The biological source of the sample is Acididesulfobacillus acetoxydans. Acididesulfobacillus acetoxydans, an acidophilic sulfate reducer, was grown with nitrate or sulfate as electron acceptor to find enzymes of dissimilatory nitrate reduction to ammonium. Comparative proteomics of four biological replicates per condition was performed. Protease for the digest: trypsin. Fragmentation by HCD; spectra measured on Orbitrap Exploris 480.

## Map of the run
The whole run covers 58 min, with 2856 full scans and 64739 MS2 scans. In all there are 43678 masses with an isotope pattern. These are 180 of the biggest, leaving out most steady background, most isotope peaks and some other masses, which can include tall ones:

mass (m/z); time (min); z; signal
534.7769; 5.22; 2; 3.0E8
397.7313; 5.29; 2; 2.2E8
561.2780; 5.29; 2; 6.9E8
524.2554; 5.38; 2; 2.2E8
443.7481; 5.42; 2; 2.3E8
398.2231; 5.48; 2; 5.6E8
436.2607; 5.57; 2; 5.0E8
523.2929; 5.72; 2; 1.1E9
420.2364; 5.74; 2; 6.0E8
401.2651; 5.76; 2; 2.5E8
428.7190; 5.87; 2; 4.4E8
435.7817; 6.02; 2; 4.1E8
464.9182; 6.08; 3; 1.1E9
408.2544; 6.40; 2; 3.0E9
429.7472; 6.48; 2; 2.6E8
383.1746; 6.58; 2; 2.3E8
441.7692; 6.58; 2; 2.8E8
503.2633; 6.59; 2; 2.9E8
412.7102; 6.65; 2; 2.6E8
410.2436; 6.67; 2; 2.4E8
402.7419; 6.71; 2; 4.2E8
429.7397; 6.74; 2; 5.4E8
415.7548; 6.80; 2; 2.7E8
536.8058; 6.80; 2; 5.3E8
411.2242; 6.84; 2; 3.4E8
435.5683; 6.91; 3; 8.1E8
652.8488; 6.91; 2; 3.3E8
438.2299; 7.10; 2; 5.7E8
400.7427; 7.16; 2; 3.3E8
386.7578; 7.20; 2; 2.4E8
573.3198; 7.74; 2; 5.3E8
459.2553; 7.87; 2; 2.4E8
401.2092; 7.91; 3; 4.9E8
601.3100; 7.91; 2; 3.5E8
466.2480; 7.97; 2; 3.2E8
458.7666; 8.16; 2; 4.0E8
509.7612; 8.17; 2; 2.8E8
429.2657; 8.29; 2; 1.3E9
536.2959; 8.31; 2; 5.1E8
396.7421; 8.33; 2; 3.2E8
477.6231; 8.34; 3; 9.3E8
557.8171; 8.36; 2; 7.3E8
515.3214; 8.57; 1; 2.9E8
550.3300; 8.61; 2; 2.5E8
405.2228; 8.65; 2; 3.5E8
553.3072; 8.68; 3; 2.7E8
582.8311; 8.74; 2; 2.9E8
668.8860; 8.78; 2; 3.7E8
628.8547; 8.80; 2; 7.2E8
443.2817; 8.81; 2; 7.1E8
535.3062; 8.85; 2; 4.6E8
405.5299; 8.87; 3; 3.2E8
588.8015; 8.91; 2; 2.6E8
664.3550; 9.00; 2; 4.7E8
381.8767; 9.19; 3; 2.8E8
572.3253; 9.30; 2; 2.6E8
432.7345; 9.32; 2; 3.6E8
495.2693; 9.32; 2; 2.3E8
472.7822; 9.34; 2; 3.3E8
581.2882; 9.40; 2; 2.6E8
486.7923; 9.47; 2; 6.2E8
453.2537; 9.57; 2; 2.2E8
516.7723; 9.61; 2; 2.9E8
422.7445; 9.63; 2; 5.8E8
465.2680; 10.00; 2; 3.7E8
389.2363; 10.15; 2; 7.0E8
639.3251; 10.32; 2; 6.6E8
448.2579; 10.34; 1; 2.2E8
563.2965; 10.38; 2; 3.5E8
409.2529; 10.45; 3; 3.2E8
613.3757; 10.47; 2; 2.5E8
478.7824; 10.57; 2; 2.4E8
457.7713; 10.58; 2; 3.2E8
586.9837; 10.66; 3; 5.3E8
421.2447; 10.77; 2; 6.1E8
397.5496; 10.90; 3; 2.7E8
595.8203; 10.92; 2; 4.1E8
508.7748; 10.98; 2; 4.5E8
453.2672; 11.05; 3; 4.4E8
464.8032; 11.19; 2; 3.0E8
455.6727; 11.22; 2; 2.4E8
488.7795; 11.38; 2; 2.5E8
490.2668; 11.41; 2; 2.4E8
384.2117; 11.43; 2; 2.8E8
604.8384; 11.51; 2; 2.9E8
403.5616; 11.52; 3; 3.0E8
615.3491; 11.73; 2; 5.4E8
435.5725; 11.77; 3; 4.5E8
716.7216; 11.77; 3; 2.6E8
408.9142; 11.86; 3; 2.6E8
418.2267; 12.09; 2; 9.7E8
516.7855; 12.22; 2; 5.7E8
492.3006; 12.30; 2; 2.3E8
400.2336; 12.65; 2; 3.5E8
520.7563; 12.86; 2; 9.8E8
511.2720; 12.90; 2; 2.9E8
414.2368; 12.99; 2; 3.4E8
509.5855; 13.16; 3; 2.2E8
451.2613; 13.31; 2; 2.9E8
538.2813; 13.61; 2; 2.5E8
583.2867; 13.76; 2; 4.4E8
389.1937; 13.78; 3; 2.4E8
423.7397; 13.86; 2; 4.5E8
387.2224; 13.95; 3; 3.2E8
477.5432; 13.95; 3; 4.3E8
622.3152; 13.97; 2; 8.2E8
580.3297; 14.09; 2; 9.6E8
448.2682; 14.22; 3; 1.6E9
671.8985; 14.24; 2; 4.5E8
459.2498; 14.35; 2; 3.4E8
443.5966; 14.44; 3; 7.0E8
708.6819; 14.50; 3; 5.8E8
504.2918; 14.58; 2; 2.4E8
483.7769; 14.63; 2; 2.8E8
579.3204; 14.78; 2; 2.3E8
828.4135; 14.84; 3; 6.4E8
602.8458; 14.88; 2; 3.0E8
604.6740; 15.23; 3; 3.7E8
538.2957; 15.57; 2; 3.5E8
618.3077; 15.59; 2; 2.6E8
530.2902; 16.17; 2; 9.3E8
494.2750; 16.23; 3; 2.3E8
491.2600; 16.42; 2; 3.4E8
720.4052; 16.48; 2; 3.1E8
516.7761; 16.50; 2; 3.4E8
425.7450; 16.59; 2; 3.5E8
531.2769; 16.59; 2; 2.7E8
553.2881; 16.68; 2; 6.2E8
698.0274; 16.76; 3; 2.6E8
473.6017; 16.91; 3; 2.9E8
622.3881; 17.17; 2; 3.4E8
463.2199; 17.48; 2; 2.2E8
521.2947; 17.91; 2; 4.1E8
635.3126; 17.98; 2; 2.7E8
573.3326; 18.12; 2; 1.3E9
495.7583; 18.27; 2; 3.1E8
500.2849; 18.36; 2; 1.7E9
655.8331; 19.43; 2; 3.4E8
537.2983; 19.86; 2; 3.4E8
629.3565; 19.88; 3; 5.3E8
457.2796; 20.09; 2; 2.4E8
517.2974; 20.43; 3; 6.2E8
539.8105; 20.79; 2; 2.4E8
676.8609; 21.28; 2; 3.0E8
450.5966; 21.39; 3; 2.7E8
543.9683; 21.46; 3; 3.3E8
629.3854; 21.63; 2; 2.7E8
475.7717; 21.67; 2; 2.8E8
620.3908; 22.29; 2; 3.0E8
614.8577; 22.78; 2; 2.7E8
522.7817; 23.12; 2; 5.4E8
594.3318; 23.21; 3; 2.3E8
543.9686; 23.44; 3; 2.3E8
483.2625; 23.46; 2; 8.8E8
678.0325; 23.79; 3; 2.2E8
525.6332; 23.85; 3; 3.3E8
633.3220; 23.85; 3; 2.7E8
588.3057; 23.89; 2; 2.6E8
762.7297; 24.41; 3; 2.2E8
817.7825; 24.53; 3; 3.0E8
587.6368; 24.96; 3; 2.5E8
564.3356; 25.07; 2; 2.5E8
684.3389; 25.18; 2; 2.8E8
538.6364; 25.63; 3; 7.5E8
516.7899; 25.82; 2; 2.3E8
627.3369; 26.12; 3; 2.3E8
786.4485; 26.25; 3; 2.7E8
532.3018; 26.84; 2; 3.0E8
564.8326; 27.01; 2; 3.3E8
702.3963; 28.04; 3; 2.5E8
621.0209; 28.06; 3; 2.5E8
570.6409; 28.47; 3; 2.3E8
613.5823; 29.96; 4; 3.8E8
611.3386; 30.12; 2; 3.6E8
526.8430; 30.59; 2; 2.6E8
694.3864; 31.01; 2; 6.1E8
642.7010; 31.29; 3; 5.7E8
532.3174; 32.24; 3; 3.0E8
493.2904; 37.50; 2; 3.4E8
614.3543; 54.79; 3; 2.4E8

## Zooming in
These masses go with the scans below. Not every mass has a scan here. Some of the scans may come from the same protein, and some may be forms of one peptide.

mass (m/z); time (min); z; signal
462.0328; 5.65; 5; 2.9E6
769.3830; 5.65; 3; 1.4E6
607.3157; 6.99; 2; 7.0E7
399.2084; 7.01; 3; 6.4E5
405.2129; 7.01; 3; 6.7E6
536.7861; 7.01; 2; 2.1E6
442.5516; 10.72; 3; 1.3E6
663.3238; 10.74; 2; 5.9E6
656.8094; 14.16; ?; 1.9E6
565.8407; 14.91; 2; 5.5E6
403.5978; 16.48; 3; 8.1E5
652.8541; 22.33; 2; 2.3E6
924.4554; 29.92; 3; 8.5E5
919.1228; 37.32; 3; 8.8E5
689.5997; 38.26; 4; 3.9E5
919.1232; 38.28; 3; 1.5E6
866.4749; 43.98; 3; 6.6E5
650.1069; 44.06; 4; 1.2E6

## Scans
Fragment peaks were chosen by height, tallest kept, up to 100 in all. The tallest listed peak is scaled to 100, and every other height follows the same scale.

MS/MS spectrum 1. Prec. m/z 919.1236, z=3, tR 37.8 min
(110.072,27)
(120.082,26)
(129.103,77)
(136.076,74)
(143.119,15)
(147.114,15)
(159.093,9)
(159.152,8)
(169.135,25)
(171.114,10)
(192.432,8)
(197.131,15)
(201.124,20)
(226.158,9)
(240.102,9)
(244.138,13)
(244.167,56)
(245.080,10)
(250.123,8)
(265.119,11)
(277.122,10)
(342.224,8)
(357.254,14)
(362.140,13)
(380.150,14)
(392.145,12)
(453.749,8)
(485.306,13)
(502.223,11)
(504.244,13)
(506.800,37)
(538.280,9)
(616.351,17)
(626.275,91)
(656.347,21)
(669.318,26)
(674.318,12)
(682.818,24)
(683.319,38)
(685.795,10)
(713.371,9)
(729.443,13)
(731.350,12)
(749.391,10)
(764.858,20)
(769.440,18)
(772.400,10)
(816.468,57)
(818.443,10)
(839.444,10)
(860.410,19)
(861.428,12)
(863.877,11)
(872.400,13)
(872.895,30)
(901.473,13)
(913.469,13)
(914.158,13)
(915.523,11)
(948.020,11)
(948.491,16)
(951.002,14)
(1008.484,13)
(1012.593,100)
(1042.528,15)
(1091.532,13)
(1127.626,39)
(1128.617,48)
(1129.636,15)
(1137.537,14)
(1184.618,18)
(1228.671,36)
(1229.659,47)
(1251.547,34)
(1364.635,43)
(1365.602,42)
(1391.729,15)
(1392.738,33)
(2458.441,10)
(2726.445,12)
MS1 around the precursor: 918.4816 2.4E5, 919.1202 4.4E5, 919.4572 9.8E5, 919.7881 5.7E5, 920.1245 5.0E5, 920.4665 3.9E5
Matches:
- TKKDEEEFEDIYTDPVSLMQLPK - firm, 99%
Protein: Glutamate decarboxylase (DEACI_2571, A0A8S0X5T0)
Annotated peaks:
  120.08 immonium F
  129.10 y1-H2O
  136.08 immonium Y
  147.11 y1
  169.14 internal PV-CO
  171.11 b3-NH3²⁺
  197.13 internal PV
  201.12 internal SL
  226.16 y2-H2O
  244.17 y2
  245.08 internal DE
  265.12 internal YT
  277.12 internal EF
  357.25 y3
  362.14 internal YTD-H2O
  380.15 internal YTD
  392.15 internal FED
  485.31 y4
  504.24 b8²⁺
  506.80 y9²⁺
  616.35 y5
  626.28 b10²⁺
  656.35 internal PVSLMQ
  674.32 b11-NH3²⁺
  682.82 b11²⁺
  683.32 b11²⁺ iso1
  729.44 y6
  731.35 b6
  816.47 y7
  860.41 b7
  863.88 b14-NH3²⁺
  872.40 b14²⁺
  915.52 y8
  948.49 y16²⁺
  1012.59 y9
  1127.63 y10
  1228.67 y11
  1251.55 b10
  1364.64 b11
  1391.73 y12

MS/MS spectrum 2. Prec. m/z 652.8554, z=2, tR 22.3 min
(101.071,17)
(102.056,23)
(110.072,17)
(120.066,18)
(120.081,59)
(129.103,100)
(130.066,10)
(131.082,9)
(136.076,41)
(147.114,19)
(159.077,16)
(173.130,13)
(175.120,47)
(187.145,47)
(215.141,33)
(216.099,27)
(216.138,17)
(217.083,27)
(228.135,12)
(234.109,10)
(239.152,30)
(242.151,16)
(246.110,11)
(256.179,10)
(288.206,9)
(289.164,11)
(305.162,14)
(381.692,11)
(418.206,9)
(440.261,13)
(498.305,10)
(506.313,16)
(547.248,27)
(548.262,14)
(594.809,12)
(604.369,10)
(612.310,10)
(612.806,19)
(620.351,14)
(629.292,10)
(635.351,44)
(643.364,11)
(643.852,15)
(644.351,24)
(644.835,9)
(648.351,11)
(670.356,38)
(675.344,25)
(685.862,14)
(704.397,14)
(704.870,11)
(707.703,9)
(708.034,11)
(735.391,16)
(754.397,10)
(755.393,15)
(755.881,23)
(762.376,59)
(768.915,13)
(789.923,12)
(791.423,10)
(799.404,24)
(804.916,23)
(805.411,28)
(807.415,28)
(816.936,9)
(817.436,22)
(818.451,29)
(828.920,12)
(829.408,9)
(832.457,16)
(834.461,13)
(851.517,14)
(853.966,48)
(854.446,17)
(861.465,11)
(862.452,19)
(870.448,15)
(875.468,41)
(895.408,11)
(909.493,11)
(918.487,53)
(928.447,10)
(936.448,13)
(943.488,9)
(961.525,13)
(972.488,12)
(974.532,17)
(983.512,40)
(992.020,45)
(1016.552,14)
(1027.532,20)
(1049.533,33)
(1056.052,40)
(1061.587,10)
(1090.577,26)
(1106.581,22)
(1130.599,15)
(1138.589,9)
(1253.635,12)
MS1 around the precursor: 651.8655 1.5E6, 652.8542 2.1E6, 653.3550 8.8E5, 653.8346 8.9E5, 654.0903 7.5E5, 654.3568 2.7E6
Matches:
- VRLEGDEALFR - firm, 99%
Protein: Histidinol dehydrogenase (hisD, A0A8S0X6C4)
Annotated peaks:
  102.06 immonium E
  120.08 immonium F
  175.12 y1
  239.15 b2-NH3
  256.18 b2
  305.16 y2-NH3
  498.31 b4
  506.31 y4
  594.81 y10-NH3²⁺
  635.35 y5
  643.85 p-H2O²⁺
  644.35 p-NH3²⁺
  670.36 b6
  799.40 b7
  807.42 y7
  870.45 b8
  936.45 y8
  983.51 b9
  1049.53 y9
  1130.60 b10
Probably co-isolated: TGSIKPHTKFSGEVYVLSKEEGGR [z=4] - b2 159.08, b3 246.11, y3 289.16, y4 418.21, y5 547.25, y6 675.34, y7 762.38, y8 875.47, y9 974.53

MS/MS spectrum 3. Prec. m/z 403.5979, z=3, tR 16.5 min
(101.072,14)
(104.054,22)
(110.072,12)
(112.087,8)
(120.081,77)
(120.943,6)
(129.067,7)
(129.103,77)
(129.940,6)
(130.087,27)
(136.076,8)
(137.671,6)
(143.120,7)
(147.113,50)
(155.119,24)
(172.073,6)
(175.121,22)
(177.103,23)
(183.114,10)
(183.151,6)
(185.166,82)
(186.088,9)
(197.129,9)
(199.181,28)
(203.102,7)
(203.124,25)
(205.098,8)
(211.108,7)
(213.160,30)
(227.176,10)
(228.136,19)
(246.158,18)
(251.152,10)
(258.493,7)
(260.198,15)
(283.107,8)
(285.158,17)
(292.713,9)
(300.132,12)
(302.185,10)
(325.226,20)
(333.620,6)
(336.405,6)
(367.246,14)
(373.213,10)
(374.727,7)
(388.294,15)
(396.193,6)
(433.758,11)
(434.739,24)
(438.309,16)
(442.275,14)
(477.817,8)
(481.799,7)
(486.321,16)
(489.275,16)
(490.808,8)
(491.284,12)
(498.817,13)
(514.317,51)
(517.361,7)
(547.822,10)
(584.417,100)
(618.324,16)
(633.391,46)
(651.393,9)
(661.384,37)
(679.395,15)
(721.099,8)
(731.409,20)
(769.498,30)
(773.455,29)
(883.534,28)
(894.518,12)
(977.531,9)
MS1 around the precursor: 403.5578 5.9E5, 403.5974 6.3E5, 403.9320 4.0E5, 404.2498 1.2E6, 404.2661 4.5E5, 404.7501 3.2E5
Matches:
- VLLNGQPVKLK - firm, 99%
Protein: ABC transporter (DEACI_0957, A0A8S0XW73)
Annotated peaks:
  101.07 immonium Q
  129.10 y1-H2O
  130.09 y1-NH3
  147.11 y1
  185.17 a2
  213.16 b2
  260.20 y2
  285.16 internal LNG
  292.71 y5²⁺
  300.13 internal NGQ
  325.23 internal PVK
  388.29 y3
  433.76 y8-NH3²⁺
  438.31 internal PVKL
  442.28 y8²⁺
  498.82 y9²⁺
  584.42 y5
  769.50 y7
  883.53 y8

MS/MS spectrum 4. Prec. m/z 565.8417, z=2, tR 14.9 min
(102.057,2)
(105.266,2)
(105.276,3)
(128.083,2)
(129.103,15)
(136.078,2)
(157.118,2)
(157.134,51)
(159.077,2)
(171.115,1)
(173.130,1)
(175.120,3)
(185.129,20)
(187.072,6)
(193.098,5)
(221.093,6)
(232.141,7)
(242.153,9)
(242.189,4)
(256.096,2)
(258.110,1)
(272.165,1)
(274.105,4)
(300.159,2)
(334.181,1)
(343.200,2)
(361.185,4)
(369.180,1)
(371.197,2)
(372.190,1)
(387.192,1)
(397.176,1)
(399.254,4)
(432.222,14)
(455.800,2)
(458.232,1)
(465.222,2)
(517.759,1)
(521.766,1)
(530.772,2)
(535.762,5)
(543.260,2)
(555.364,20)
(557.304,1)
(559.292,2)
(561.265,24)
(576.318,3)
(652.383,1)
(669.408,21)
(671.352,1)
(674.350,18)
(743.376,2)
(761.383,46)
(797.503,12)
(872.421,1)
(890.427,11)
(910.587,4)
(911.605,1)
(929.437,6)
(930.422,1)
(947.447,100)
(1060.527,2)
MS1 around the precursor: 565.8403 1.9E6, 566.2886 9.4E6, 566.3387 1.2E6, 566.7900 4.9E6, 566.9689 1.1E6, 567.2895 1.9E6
Matches:
- GYLKNPAVLR - firm, 99%
Protein: Citrate lyase alpha chain (DEACI_2621, A0A8S0X5V0)
Annotated peaks:
  136.08 immonium Y
  175.12 y1
  193.10 a2
  221.09 b2
  334.18 b3
  399.25 y7²⁺
  455.80 y8²⁺
  555.36 y5
  559.29 b5-NH3
  576.32 b5
  652.38 y6-NH3
  669.41 y6
  797.50 y7
  910.59 y8
Probably co-isolated: ALGESLEAEGR [z=2] - b2 185.13, y2 232.14, b3 242.15, y3 361.19, b4 371.20, y4 432.22, y5 561.27, y6 674.35, y7 761.38, y8 890.43, y9 947.45, y10 1060.53

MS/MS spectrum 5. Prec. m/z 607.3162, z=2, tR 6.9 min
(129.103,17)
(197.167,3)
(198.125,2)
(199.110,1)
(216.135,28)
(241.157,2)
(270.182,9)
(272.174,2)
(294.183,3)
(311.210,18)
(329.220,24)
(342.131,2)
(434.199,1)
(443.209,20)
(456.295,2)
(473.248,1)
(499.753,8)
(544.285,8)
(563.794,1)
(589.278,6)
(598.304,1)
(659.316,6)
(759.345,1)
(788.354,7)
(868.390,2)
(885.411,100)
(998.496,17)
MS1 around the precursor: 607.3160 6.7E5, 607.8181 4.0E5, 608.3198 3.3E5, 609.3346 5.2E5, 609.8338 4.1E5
Matches:
- SKLPEDASNPR - firm, 99%
Protein: Glutamate decarboxylase (DEACI_2571, A0A8S0X5T0)
Annotated peaks:
  198.13 b2-H2O
  199.11 b2-NH3
  216.14 b2
  272.17 y2
  311.21 b3-H2O
  329.22 b3
  342.13 internal PED
  434.20 y8-H2O²⁺
  443.21 y8²⁺
  473.25 y4
  499.75 y9²⁺
  544.29 y5
  563.79 y10²⁺
  598.30 p-H2O²⁺
  659.32 y6
  788.35 y7
  868.39 y8-NH3
  885.41 y8
  998.50 y9

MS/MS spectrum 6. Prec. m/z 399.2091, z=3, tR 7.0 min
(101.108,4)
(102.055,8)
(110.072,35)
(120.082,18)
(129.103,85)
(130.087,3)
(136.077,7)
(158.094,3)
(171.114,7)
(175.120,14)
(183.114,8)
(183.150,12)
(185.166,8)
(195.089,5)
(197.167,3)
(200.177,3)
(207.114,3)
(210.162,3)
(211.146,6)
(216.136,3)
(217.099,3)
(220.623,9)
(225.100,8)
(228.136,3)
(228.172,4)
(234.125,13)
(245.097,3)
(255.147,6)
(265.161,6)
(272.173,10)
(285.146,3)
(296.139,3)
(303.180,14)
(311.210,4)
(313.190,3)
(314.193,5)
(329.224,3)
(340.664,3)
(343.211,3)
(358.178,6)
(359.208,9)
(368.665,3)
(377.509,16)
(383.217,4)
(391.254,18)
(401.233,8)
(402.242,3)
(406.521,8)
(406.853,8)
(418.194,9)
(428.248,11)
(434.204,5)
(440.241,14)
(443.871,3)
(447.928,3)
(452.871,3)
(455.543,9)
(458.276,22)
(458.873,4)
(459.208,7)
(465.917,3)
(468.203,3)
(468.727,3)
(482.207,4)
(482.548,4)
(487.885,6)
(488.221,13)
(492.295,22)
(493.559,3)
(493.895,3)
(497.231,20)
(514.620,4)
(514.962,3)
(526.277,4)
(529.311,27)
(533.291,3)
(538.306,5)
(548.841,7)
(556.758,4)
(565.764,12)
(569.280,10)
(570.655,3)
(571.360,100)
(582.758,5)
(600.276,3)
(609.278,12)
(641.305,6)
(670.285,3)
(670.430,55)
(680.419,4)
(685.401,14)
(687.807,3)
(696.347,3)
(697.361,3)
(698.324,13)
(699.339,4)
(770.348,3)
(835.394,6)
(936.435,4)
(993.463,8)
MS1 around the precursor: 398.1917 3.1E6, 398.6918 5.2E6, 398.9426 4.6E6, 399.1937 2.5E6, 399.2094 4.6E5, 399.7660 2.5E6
Matches:
- SKLPEDAS(-18.01)NPR - speculative, 30%
- SKLPED(-18.01)ASNPR - speculative, 10%
- anything else - tentative, 60%
The peaks do not settle the modification site.
Protein: Glutamate decarboxylase (DEACI_2571, A0A8S0X5T0), if the peptide is right
Annotated peaks (best match):
  101.11 immonium K
  102.06 immonium E
  158.09 y1-NH3
  175.12 y1
  216.14 b2
  255.15 y2-NH3
  272.17 y2
  311.21 b3-H2O
  329.22 b3
  434.20 y8²⁺
  526.28 y5
  641.31 y6
  770.35 y7

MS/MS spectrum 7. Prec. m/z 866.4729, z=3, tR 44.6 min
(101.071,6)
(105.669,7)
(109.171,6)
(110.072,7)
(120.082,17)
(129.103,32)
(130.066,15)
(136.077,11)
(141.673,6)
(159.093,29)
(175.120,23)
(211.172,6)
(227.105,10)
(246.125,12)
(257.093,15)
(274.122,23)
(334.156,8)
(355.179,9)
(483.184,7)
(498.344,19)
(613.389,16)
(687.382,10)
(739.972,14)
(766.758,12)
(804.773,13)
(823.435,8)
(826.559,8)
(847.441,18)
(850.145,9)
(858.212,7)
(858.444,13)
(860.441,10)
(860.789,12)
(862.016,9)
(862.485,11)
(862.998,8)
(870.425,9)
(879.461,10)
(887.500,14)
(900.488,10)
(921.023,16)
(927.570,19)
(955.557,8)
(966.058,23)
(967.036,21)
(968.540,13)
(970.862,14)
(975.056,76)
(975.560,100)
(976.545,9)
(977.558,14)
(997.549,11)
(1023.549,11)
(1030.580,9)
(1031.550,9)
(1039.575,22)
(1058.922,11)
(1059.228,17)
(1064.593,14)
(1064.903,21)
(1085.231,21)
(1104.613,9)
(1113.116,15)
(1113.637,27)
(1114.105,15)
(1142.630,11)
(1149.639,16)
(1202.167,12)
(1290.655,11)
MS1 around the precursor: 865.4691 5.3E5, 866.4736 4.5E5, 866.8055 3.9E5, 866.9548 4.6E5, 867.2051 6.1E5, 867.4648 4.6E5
Matches:
- VSWFEPEEDGSILGQLIRPLRR - good, 90%
Protein: Histidinol dehydrogenase (hisD, A0A8S0X6C4)
Annotated peaks:
  101.07 immonium Q
  120.08 immonium F
  159.09 immonium W
  175.12 y1
  355.18 b3-H2O
  739.97 y13²⁺
  860.79 p-NH3³⁺
  862.02 y15²⁺
  966.06 y17-H2O²⁺
  975.06 y17²⁺
  975.56 y17²⁺ iso1
  1030.58 y18-H2O²⁺
  1039.58 y18²⁺
  1104.61 y19-NH3²⁺
  1113.12 y19²⁺

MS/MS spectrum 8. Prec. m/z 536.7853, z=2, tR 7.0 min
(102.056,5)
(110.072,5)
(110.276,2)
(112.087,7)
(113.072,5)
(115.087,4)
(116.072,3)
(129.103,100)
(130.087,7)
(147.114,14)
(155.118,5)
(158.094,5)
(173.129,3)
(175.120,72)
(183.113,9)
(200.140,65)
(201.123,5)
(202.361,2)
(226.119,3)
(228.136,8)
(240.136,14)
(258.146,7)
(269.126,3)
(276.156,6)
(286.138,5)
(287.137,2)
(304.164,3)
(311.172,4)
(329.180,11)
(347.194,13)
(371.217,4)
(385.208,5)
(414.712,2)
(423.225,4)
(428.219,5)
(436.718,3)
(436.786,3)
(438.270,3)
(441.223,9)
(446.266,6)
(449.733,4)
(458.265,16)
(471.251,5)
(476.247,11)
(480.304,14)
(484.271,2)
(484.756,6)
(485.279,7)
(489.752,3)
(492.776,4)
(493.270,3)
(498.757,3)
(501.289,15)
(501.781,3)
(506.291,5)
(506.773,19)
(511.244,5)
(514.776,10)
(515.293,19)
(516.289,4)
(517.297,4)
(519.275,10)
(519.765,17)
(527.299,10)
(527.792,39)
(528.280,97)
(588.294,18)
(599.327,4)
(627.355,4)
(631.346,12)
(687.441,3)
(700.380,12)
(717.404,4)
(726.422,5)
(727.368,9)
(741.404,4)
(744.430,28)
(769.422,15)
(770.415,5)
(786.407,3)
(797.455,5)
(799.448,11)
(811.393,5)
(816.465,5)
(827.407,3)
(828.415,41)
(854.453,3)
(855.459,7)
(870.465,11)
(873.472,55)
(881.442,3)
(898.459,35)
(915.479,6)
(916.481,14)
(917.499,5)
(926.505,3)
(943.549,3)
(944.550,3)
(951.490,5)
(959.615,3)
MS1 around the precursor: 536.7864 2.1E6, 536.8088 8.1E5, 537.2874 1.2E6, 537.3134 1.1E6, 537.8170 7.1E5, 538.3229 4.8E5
Matches:
- NITRFHER - good, 90%
Protein: Histidinol dehydrogenase (hisD, A0A8S0X6C4)
Annotated peaks:
  102.06 immonium E
  110.07 immonium H
  112.09 immonium R-NH3
  158.09 y1-NH3
  175.12 y1
  200.14 a2
  228.14 b2
  286.14 y4-NH3²⁺
  287.14 y2-NH3
  304.16 y2
  311.17 b3-H2O
  329.18 b3
  385.21 b6²⁺
  414.71 y6-NH3²⁺
  423.23 y6²⁺
  441.22 y3
  449.73 b7²⁺
  471.25 y7-NH3²⁺
  528.28 p-NH3²⁺
  588.29 y4
  727.37 y5-NH3
  769.42 b6
  828.42 y6-NH3
  870.47 a7
  898.46 b7
Probably co-isolated: AKELNAVAEK [z=2] - y1 147.11, y2 276.16, y3 347.19, y4 446.27, y6 631.35, b7 726.42, y7 744.43, b8 797.46, y8 873.47, b9 926.51

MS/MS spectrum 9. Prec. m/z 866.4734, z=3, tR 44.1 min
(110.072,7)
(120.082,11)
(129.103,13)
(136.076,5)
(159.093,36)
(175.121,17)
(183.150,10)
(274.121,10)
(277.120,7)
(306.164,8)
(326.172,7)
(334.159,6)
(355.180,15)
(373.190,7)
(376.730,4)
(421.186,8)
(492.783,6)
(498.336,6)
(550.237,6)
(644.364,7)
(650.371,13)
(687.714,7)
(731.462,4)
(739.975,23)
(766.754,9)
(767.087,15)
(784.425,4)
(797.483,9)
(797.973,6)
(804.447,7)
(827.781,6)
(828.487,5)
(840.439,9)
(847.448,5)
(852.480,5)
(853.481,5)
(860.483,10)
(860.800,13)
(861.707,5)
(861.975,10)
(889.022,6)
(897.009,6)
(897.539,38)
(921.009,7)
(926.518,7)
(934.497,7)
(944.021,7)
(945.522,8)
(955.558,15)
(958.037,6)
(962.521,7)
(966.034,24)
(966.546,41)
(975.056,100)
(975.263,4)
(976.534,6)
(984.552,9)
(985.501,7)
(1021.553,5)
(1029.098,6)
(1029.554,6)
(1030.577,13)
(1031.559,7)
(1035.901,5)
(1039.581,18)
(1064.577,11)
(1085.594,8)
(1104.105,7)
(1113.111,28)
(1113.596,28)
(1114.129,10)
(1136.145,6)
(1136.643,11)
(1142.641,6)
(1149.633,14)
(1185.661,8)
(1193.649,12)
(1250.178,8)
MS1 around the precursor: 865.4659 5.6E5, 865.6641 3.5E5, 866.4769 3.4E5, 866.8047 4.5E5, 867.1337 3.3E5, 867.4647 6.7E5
Same precursor as scan 7. The peaks in common include that scan's y1, y13²⁺, y17²⁺, y18²⁺ and y19²⁺.
Matches:
- VSWFEPEEDGSILGQLIRPLRR - good, 90%
Protein: Histidinol dehydrogenase (hisD, A0A8S0X6C4)
Annotated peaks:
  120.08 immonium F
  159.09 immonium W
  175.12 y1
  274.12 internal SW
  277.12 internal FE
  306.16 internal WF-CO
  334.16 internal WF
  355.18 b3-H2O
  373.19 b3
  550.24 internal SWFE
  731.46 y13-NH3²⁺
  739.98 y13²⁺
  797.48 y14²⁺
  860.80 p-NH3³⁺
  926.52 y16²⁺
  966.55 y17-NH3²⁺
  975.06 y17²⁺
  1030.58 y18-H2O²⁺
  1039.58 y18²⁺
  1104.11 y19-H2O²⁺
  1113.11 y19²⁺

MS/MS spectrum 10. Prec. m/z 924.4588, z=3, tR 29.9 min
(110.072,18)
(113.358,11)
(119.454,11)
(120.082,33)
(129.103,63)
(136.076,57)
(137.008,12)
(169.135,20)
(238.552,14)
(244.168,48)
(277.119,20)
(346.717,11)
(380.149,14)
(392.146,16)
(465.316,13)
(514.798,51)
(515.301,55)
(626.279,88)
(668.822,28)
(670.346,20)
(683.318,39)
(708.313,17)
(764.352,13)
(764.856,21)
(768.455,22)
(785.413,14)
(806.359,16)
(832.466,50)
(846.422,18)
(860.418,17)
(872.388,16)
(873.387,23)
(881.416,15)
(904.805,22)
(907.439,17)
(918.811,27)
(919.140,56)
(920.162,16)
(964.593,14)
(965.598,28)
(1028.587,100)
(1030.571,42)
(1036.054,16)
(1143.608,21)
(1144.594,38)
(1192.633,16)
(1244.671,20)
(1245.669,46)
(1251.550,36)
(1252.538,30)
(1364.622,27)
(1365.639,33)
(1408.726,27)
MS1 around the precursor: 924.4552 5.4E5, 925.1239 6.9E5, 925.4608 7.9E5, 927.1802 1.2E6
Compared with scan 1, this peptide measures about 16.01 Da heavier. Shared peaks include that scan's b7, b10, b10²⁺, b11, b14²⁺ and y2. Moved by the same mass, divided by the ion's charge: that scan's y7 to 832.47, y9 to 1028.59, y9²⁺ to 514.80, y10 to 1143.61, y11 to 1244.67.
Matches:
- TKKDEEEFEDIYTDPVSLM(+15.99)QLPK - good, 90%
Protein: Glutamate decarboxylase (DEACI_2571, A0A8S0X5T0)
Annotated peaks:
  120.08 immonium F
  129.10 y1-H2O
  136.08 immonium Y
  244.17 y2
  380.15 internal YTD
  392.15 internal FED
  514.80 y9²⁺
  515.30 y9²⁺ iso1
  626.28 b10²⁺
  764.35 b12²⁺
  764.86 b12²⁺ iso1
  806.36 b13-NH3²⁺
  832.47 y7
  860.42 b7
  872.39 b14²⁺
  964.59 y9-CH4SO
  1028.59 y9
  1143.61 y10
  1244.67 y11
  1251.55 b10
  1364.62 b11

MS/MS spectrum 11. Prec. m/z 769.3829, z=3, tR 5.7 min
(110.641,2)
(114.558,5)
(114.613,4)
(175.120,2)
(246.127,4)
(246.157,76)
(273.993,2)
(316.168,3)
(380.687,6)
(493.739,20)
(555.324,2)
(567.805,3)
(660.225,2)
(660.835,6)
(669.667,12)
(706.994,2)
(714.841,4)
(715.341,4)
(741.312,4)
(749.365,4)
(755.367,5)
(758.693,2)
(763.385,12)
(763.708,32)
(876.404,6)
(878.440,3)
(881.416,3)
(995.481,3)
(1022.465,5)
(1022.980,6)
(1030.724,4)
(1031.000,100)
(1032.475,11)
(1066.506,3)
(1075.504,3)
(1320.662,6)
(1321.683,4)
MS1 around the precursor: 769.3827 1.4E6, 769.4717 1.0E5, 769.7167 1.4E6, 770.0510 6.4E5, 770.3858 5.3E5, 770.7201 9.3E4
Matches:
- AVEVRGHEAGKGEPEEGRGDAR - good, 90%
Protein: Histidinol dehydrogenase (hisD, A0A8S0X6C4)
Annotated peaks:
  175.12 y1
  246.16 y2
  316.17 y6²⁺
  380.69 y7²⁺
  493.74 y9²⁺
  555.32 b5
  567.81 b11²⁺
  660.84 b13²⁺
  669.67 y19³⁺
  714.84 y14²⁺
  715.34 y14²⁺ iso1
  763.39 p-H2O³⁺
  763.71 p-NH3³⁺
  876.40 y17²⁺
  878.44 b8
  995.48 y19-NH3²⁺
  1022.47 b20-NH3²⁺
  1031.00 b20²⁺
  1066.51 b21²⁺
  1320.66 b13

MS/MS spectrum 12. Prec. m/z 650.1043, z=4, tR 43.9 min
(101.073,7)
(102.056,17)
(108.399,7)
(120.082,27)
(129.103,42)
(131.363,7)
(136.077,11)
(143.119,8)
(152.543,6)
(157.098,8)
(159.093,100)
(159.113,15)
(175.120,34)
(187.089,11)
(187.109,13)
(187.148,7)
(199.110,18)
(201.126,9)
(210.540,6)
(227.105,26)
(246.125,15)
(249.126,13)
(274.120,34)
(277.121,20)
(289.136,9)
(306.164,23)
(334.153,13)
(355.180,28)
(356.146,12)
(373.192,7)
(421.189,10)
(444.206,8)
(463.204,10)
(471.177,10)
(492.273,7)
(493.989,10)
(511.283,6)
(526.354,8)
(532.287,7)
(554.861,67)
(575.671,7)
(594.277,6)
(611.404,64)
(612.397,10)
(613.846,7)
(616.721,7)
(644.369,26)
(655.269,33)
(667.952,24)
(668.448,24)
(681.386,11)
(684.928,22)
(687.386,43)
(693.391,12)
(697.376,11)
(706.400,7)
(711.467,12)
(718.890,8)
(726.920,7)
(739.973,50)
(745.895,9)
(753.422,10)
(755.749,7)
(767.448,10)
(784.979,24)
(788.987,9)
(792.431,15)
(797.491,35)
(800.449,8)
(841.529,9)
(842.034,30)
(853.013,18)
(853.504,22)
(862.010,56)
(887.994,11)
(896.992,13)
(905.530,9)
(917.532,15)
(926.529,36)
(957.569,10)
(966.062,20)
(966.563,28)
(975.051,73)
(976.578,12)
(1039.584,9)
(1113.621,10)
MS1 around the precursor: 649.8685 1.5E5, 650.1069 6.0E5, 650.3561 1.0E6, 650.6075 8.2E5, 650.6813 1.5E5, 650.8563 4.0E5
Same neutral mass as scan 7, at another charge. The peaks in common include scan 7's y1, y13²⁺, y15²⁺, y17²⁺ and y18²⁺.
Matches:
- VSWFEPEEDGSILGQLIRPLRR - firm, 99%
Protein: Histidinol dehydrogenase (hisD, A0A8S0X6C4)
Annotated peaks:
  101.07 immonium Q
  102.06 immonium E
  120.08 immonium F
  159.09 immonium W
  159.11 a2
  175.12 y1
  187.11 b2
  199.11 internal EP-CO
  201.13 internal SI
  227.11 internal EP
  246.13 internal SW-CO
  249.13 internal FE-CO
  274.12 internal SW
  277.12 internal FE
  355.18 b3-H2O
  356.15 internal EPE
  373.19 b3
  421.19 internal SWF
  463.20 internal WFE
  471.18 internal PEED
  526.35 y8²⁺
  554.86 y9²⁺
  611.40 y10²⁺
  667.95 y11²⁺
  668.45 y11²⁺ iso1
  693.39 y18³⁺
  711.47 y12²⁺
  739.97 y13²⁺
  788.99 y14-NH3²⁺
  797.49 y14²⁺
  853.01 y15-H2O²⁺
  853.50 y15-NH3²⁺
  862.01 y15²⁺
  917.53 y16-H2O²⁺
  926.53 y16²⁺
  966.06 y17-H2O²⁺
  966.56 y17-H2O²⁺ iso1
  975.05 y17²⁺
  1039.58 y18²⁺

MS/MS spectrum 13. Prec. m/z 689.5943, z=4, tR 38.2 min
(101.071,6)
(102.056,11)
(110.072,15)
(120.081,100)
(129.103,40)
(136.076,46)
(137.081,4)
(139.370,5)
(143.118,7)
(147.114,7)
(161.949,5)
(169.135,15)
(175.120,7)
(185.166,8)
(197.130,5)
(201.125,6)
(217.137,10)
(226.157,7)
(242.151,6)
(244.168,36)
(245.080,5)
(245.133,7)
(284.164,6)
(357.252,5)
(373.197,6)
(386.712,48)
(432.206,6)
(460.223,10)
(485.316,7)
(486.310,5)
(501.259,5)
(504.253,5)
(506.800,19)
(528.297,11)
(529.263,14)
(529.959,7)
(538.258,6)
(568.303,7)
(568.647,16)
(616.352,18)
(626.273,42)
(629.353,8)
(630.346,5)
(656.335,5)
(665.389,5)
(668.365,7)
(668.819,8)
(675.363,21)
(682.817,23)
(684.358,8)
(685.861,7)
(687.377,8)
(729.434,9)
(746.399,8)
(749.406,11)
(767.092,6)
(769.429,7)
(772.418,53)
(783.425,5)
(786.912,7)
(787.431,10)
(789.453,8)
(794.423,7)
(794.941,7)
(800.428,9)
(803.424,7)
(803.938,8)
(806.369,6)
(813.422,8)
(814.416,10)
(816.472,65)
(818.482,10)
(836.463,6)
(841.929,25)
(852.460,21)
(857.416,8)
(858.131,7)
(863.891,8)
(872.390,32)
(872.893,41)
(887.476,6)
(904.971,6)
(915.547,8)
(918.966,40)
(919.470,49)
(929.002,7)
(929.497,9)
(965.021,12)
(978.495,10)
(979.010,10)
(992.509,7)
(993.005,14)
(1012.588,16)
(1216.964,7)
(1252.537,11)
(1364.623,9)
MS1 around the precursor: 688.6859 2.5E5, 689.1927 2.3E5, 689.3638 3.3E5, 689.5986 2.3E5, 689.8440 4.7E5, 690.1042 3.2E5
The same neutral mass as scan 1, in a different charge state and at about the same time. Recurring here: that scan's y2, y3, y4, y5, y6, y7, y9 and y9²⁺.
Matches:
- TKKDEEEFEDIYTDPVSLMQLPK - firm, 99%
Protein: Glutamate decarboxylase (DEACI_2571, A0A8S0X5T0)
Annotated peaks:
  101.07 immonium Q
  102.06 immonium E
  120.08 immonium F
  129.10 y1-H2O
  136.08 immonium Y
  137.08 immonium Y iso1
  147.11 y1
  226.16 y2-H2O
  244.17 y2
  284.16 internal PVS
  357.25 y3
  460.22 internal SLMQ
  485.32 y4
  506.80 y9²⁺
  616.35 y5
  626.27 b10²⁺
  682.82 b11²⁺
  687.38 y12-H2O²⁺
  729.43 y6
  806.37 b13-NH3²⁺
  816.47 y7
  863.89 b14-NH3²⁺
  872.39 b14²⁺
  872.89 b14²⁺ iso1
  915.55 y8
  1012.59 y9
  1364.62 b11

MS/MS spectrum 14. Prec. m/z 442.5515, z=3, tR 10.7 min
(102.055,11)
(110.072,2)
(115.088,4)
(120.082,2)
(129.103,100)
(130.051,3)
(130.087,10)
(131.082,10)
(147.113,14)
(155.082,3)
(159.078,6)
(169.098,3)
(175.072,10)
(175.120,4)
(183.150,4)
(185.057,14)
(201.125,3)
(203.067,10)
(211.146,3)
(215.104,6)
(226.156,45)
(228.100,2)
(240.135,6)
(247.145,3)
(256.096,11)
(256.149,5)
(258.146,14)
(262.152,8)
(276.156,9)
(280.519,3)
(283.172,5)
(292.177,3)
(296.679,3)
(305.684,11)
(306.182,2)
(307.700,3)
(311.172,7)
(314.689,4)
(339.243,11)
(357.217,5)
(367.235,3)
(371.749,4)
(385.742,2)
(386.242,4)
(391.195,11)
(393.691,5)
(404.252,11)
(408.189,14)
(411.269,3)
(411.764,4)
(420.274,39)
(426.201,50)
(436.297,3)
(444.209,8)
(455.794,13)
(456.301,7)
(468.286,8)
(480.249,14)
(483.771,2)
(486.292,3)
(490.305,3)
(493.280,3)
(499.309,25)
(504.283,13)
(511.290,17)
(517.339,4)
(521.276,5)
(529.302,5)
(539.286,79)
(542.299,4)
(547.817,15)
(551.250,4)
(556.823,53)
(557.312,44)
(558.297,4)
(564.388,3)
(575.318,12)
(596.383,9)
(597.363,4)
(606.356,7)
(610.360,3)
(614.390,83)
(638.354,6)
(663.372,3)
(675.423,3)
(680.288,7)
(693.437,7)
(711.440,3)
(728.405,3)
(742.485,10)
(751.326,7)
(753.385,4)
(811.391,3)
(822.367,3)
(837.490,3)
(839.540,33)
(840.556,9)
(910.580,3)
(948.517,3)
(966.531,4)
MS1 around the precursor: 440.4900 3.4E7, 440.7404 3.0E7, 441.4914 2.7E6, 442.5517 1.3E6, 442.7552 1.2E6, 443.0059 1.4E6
Matches:
- KSYGDEAALESR - good, 90%
Protein: Histidinol dehydrogenase (hisD, A0A8S0X6C4)
Annotated peaks:
  102.06 immonium E
  175.12 y1
  262.15 y2
  391.20 y3
  504.28 y4
  551.25 b5
  557.31 y5-H2O
  558.30 y5-NH3
  575.32 y5
  680.29 b6
  751.33 b7
  822.37 b8
Probably co-isolated: EAKDLVDSAPKPIKEK [z=4] - y1 147.11, y2 276.16, y3 404.25, b4 444.21, y4 517.34, y5 614.39, y6 742.49, y7 839.54, y8 910.58

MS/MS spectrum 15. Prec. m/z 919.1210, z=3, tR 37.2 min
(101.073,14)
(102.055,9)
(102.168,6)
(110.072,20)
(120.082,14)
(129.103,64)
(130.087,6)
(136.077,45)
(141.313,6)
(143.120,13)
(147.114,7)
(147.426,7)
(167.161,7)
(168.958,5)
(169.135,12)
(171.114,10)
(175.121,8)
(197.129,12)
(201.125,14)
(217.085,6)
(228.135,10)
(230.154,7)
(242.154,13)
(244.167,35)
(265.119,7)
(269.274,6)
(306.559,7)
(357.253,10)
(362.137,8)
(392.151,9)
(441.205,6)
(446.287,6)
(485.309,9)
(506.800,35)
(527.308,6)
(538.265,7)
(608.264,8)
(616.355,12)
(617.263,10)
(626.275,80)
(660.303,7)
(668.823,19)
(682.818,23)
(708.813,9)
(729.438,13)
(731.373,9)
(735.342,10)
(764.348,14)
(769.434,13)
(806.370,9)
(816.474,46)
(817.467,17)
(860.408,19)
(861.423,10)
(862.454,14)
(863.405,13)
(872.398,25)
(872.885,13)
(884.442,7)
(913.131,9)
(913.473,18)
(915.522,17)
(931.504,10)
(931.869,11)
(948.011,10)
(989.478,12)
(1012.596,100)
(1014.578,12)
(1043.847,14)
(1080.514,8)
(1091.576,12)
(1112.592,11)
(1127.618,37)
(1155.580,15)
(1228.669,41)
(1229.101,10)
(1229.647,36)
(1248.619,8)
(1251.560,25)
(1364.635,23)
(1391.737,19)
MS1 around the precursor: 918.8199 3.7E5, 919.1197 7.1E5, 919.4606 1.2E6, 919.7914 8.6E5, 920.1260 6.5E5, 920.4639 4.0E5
Same neutral mass as scan 13, at another charge. Shared peaks include scan 13's y2, y3, y4, y5, y6, y7, y9 and y9²⁺.
Matches:
- TKKDEEEFEDIYTDPVSLMQLPK - firm, 99%
Protein: Glutamate decarboxylase (DEACI_2571, A0A8S0X5T0)
Annotated peaks:
  101.07 immonium Q
  102.06 immonium E
  120.08 immonium F
  129.10 y1-H2O
  130.09 y1-NH3
  136.08 immonium Y
  147.11 y1
  169.14 internal PV-CO
  171.11 b3-NH3²⁺
  197.13 internal PV
  201.13 internal SL
  217.09 internal TD
  228.14 b4-H2O²⁺
  230.15 b2
  242.15 internal QL
  244.17 y2
  265.12 internal YT
  357.25 y3
  392.15 internal FED
  485.31 y4
  506.80 y9²⁺
  616.36 y5
  617.26 b10-H2O²⁺
  626.28 b10²⁺
  682.82 b11²⁺
  729.44 y6
  731.37 b6
  764.35 b12²⁺
  806.37 b13-NH3²⁺
  816.47 y7
  860.41 b7
  872.40 b14²⁺
  913.13 p-H2O³⁺
  913.47 p-H2O³⁺ iso1
  989.48 b8-H2O
  1012.60 y9
  1127.62 y10
  1228.67 y11
  1251.56 b10
  1364.64 b11
  1391.74 y12

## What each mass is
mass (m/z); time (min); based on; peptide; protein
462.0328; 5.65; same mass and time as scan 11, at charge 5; AVEVRGHEAGKGEPEEGRGDAR; hisD
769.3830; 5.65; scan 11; AVEVRGHEAGKGEPEEGRGDAR; hisD
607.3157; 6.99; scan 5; SKLPEDASNPR; Glutamate decarboxylase (A0A8S0X5T0)
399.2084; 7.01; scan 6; SKLPEDAS(-18.01)NPR (only a guess); Glutamate decarboxylase (A0A8S0X5T0), if the peptide is right
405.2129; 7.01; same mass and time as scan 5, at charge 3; SKLPEDASNPR; Glutamate decarboxylase (A0A8S0X5T0)
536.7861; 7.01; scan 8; NITRFHER; hisD
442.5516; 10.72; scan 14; KSYGDEAALESR; hisD
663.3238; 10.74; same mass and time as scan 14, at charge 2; KSYGDEAALESR; hisD
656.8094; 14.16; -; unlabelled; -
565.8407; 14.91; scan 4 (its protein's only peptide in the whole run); GYLKNPAVLR; Citrate lyase alpha chain (A0A8S0X5V0) (rests on one peptide)
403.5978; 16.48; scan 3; VLLNGQPVKLK; ABC transporter (A0A8S0XW73)
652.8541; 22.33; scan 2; VRLEGDEALFR; hisD
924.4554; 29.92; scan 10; TKKDEEEFEDIYTDPVSLM(+15.99)QLPK; Glutamate decarboxylase (A0A8S0X5T0)
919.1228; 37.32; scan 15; TKKDEEEFEDIYTDPVSLMQLPK; Glutamate decarboxylase (A0A8S0X5T0)
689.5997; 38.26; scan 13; TKKDEEEFEDIYTDPVSLMQLPK; Glutamate decarboxylase (A0A8S0X5T0)
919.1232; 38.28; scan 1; TKKDEEEFEDIYTDPVSLMQLPK; Glutamate decarboxylase (A0A8S0X5T0)
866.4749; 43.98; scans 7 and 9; VSWFEPEEDGSILGQLIRPLRR; hisD
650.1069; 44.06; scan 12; VSWFEPEEDGSILGQLIRPLRR; hisD

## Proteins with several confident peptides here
- Scans 1, 5, 10, 13 and 15: 2 peptides of Glutamate decarboxylase (DEACI_2571, A0A8S0X5T0). These scans cover residues 8-41 of its 461 residues. Scan 6 may belong here too.
- Scans 2, 7, 8, 9, 11, 12 and 14: 5 peptides of Histidinol dehydrogenase (hisD, A0A8S0X6C4). These scans cover residues 17-28, 36-46, 89-96, 100-121 and 419-440 of its 463 residues.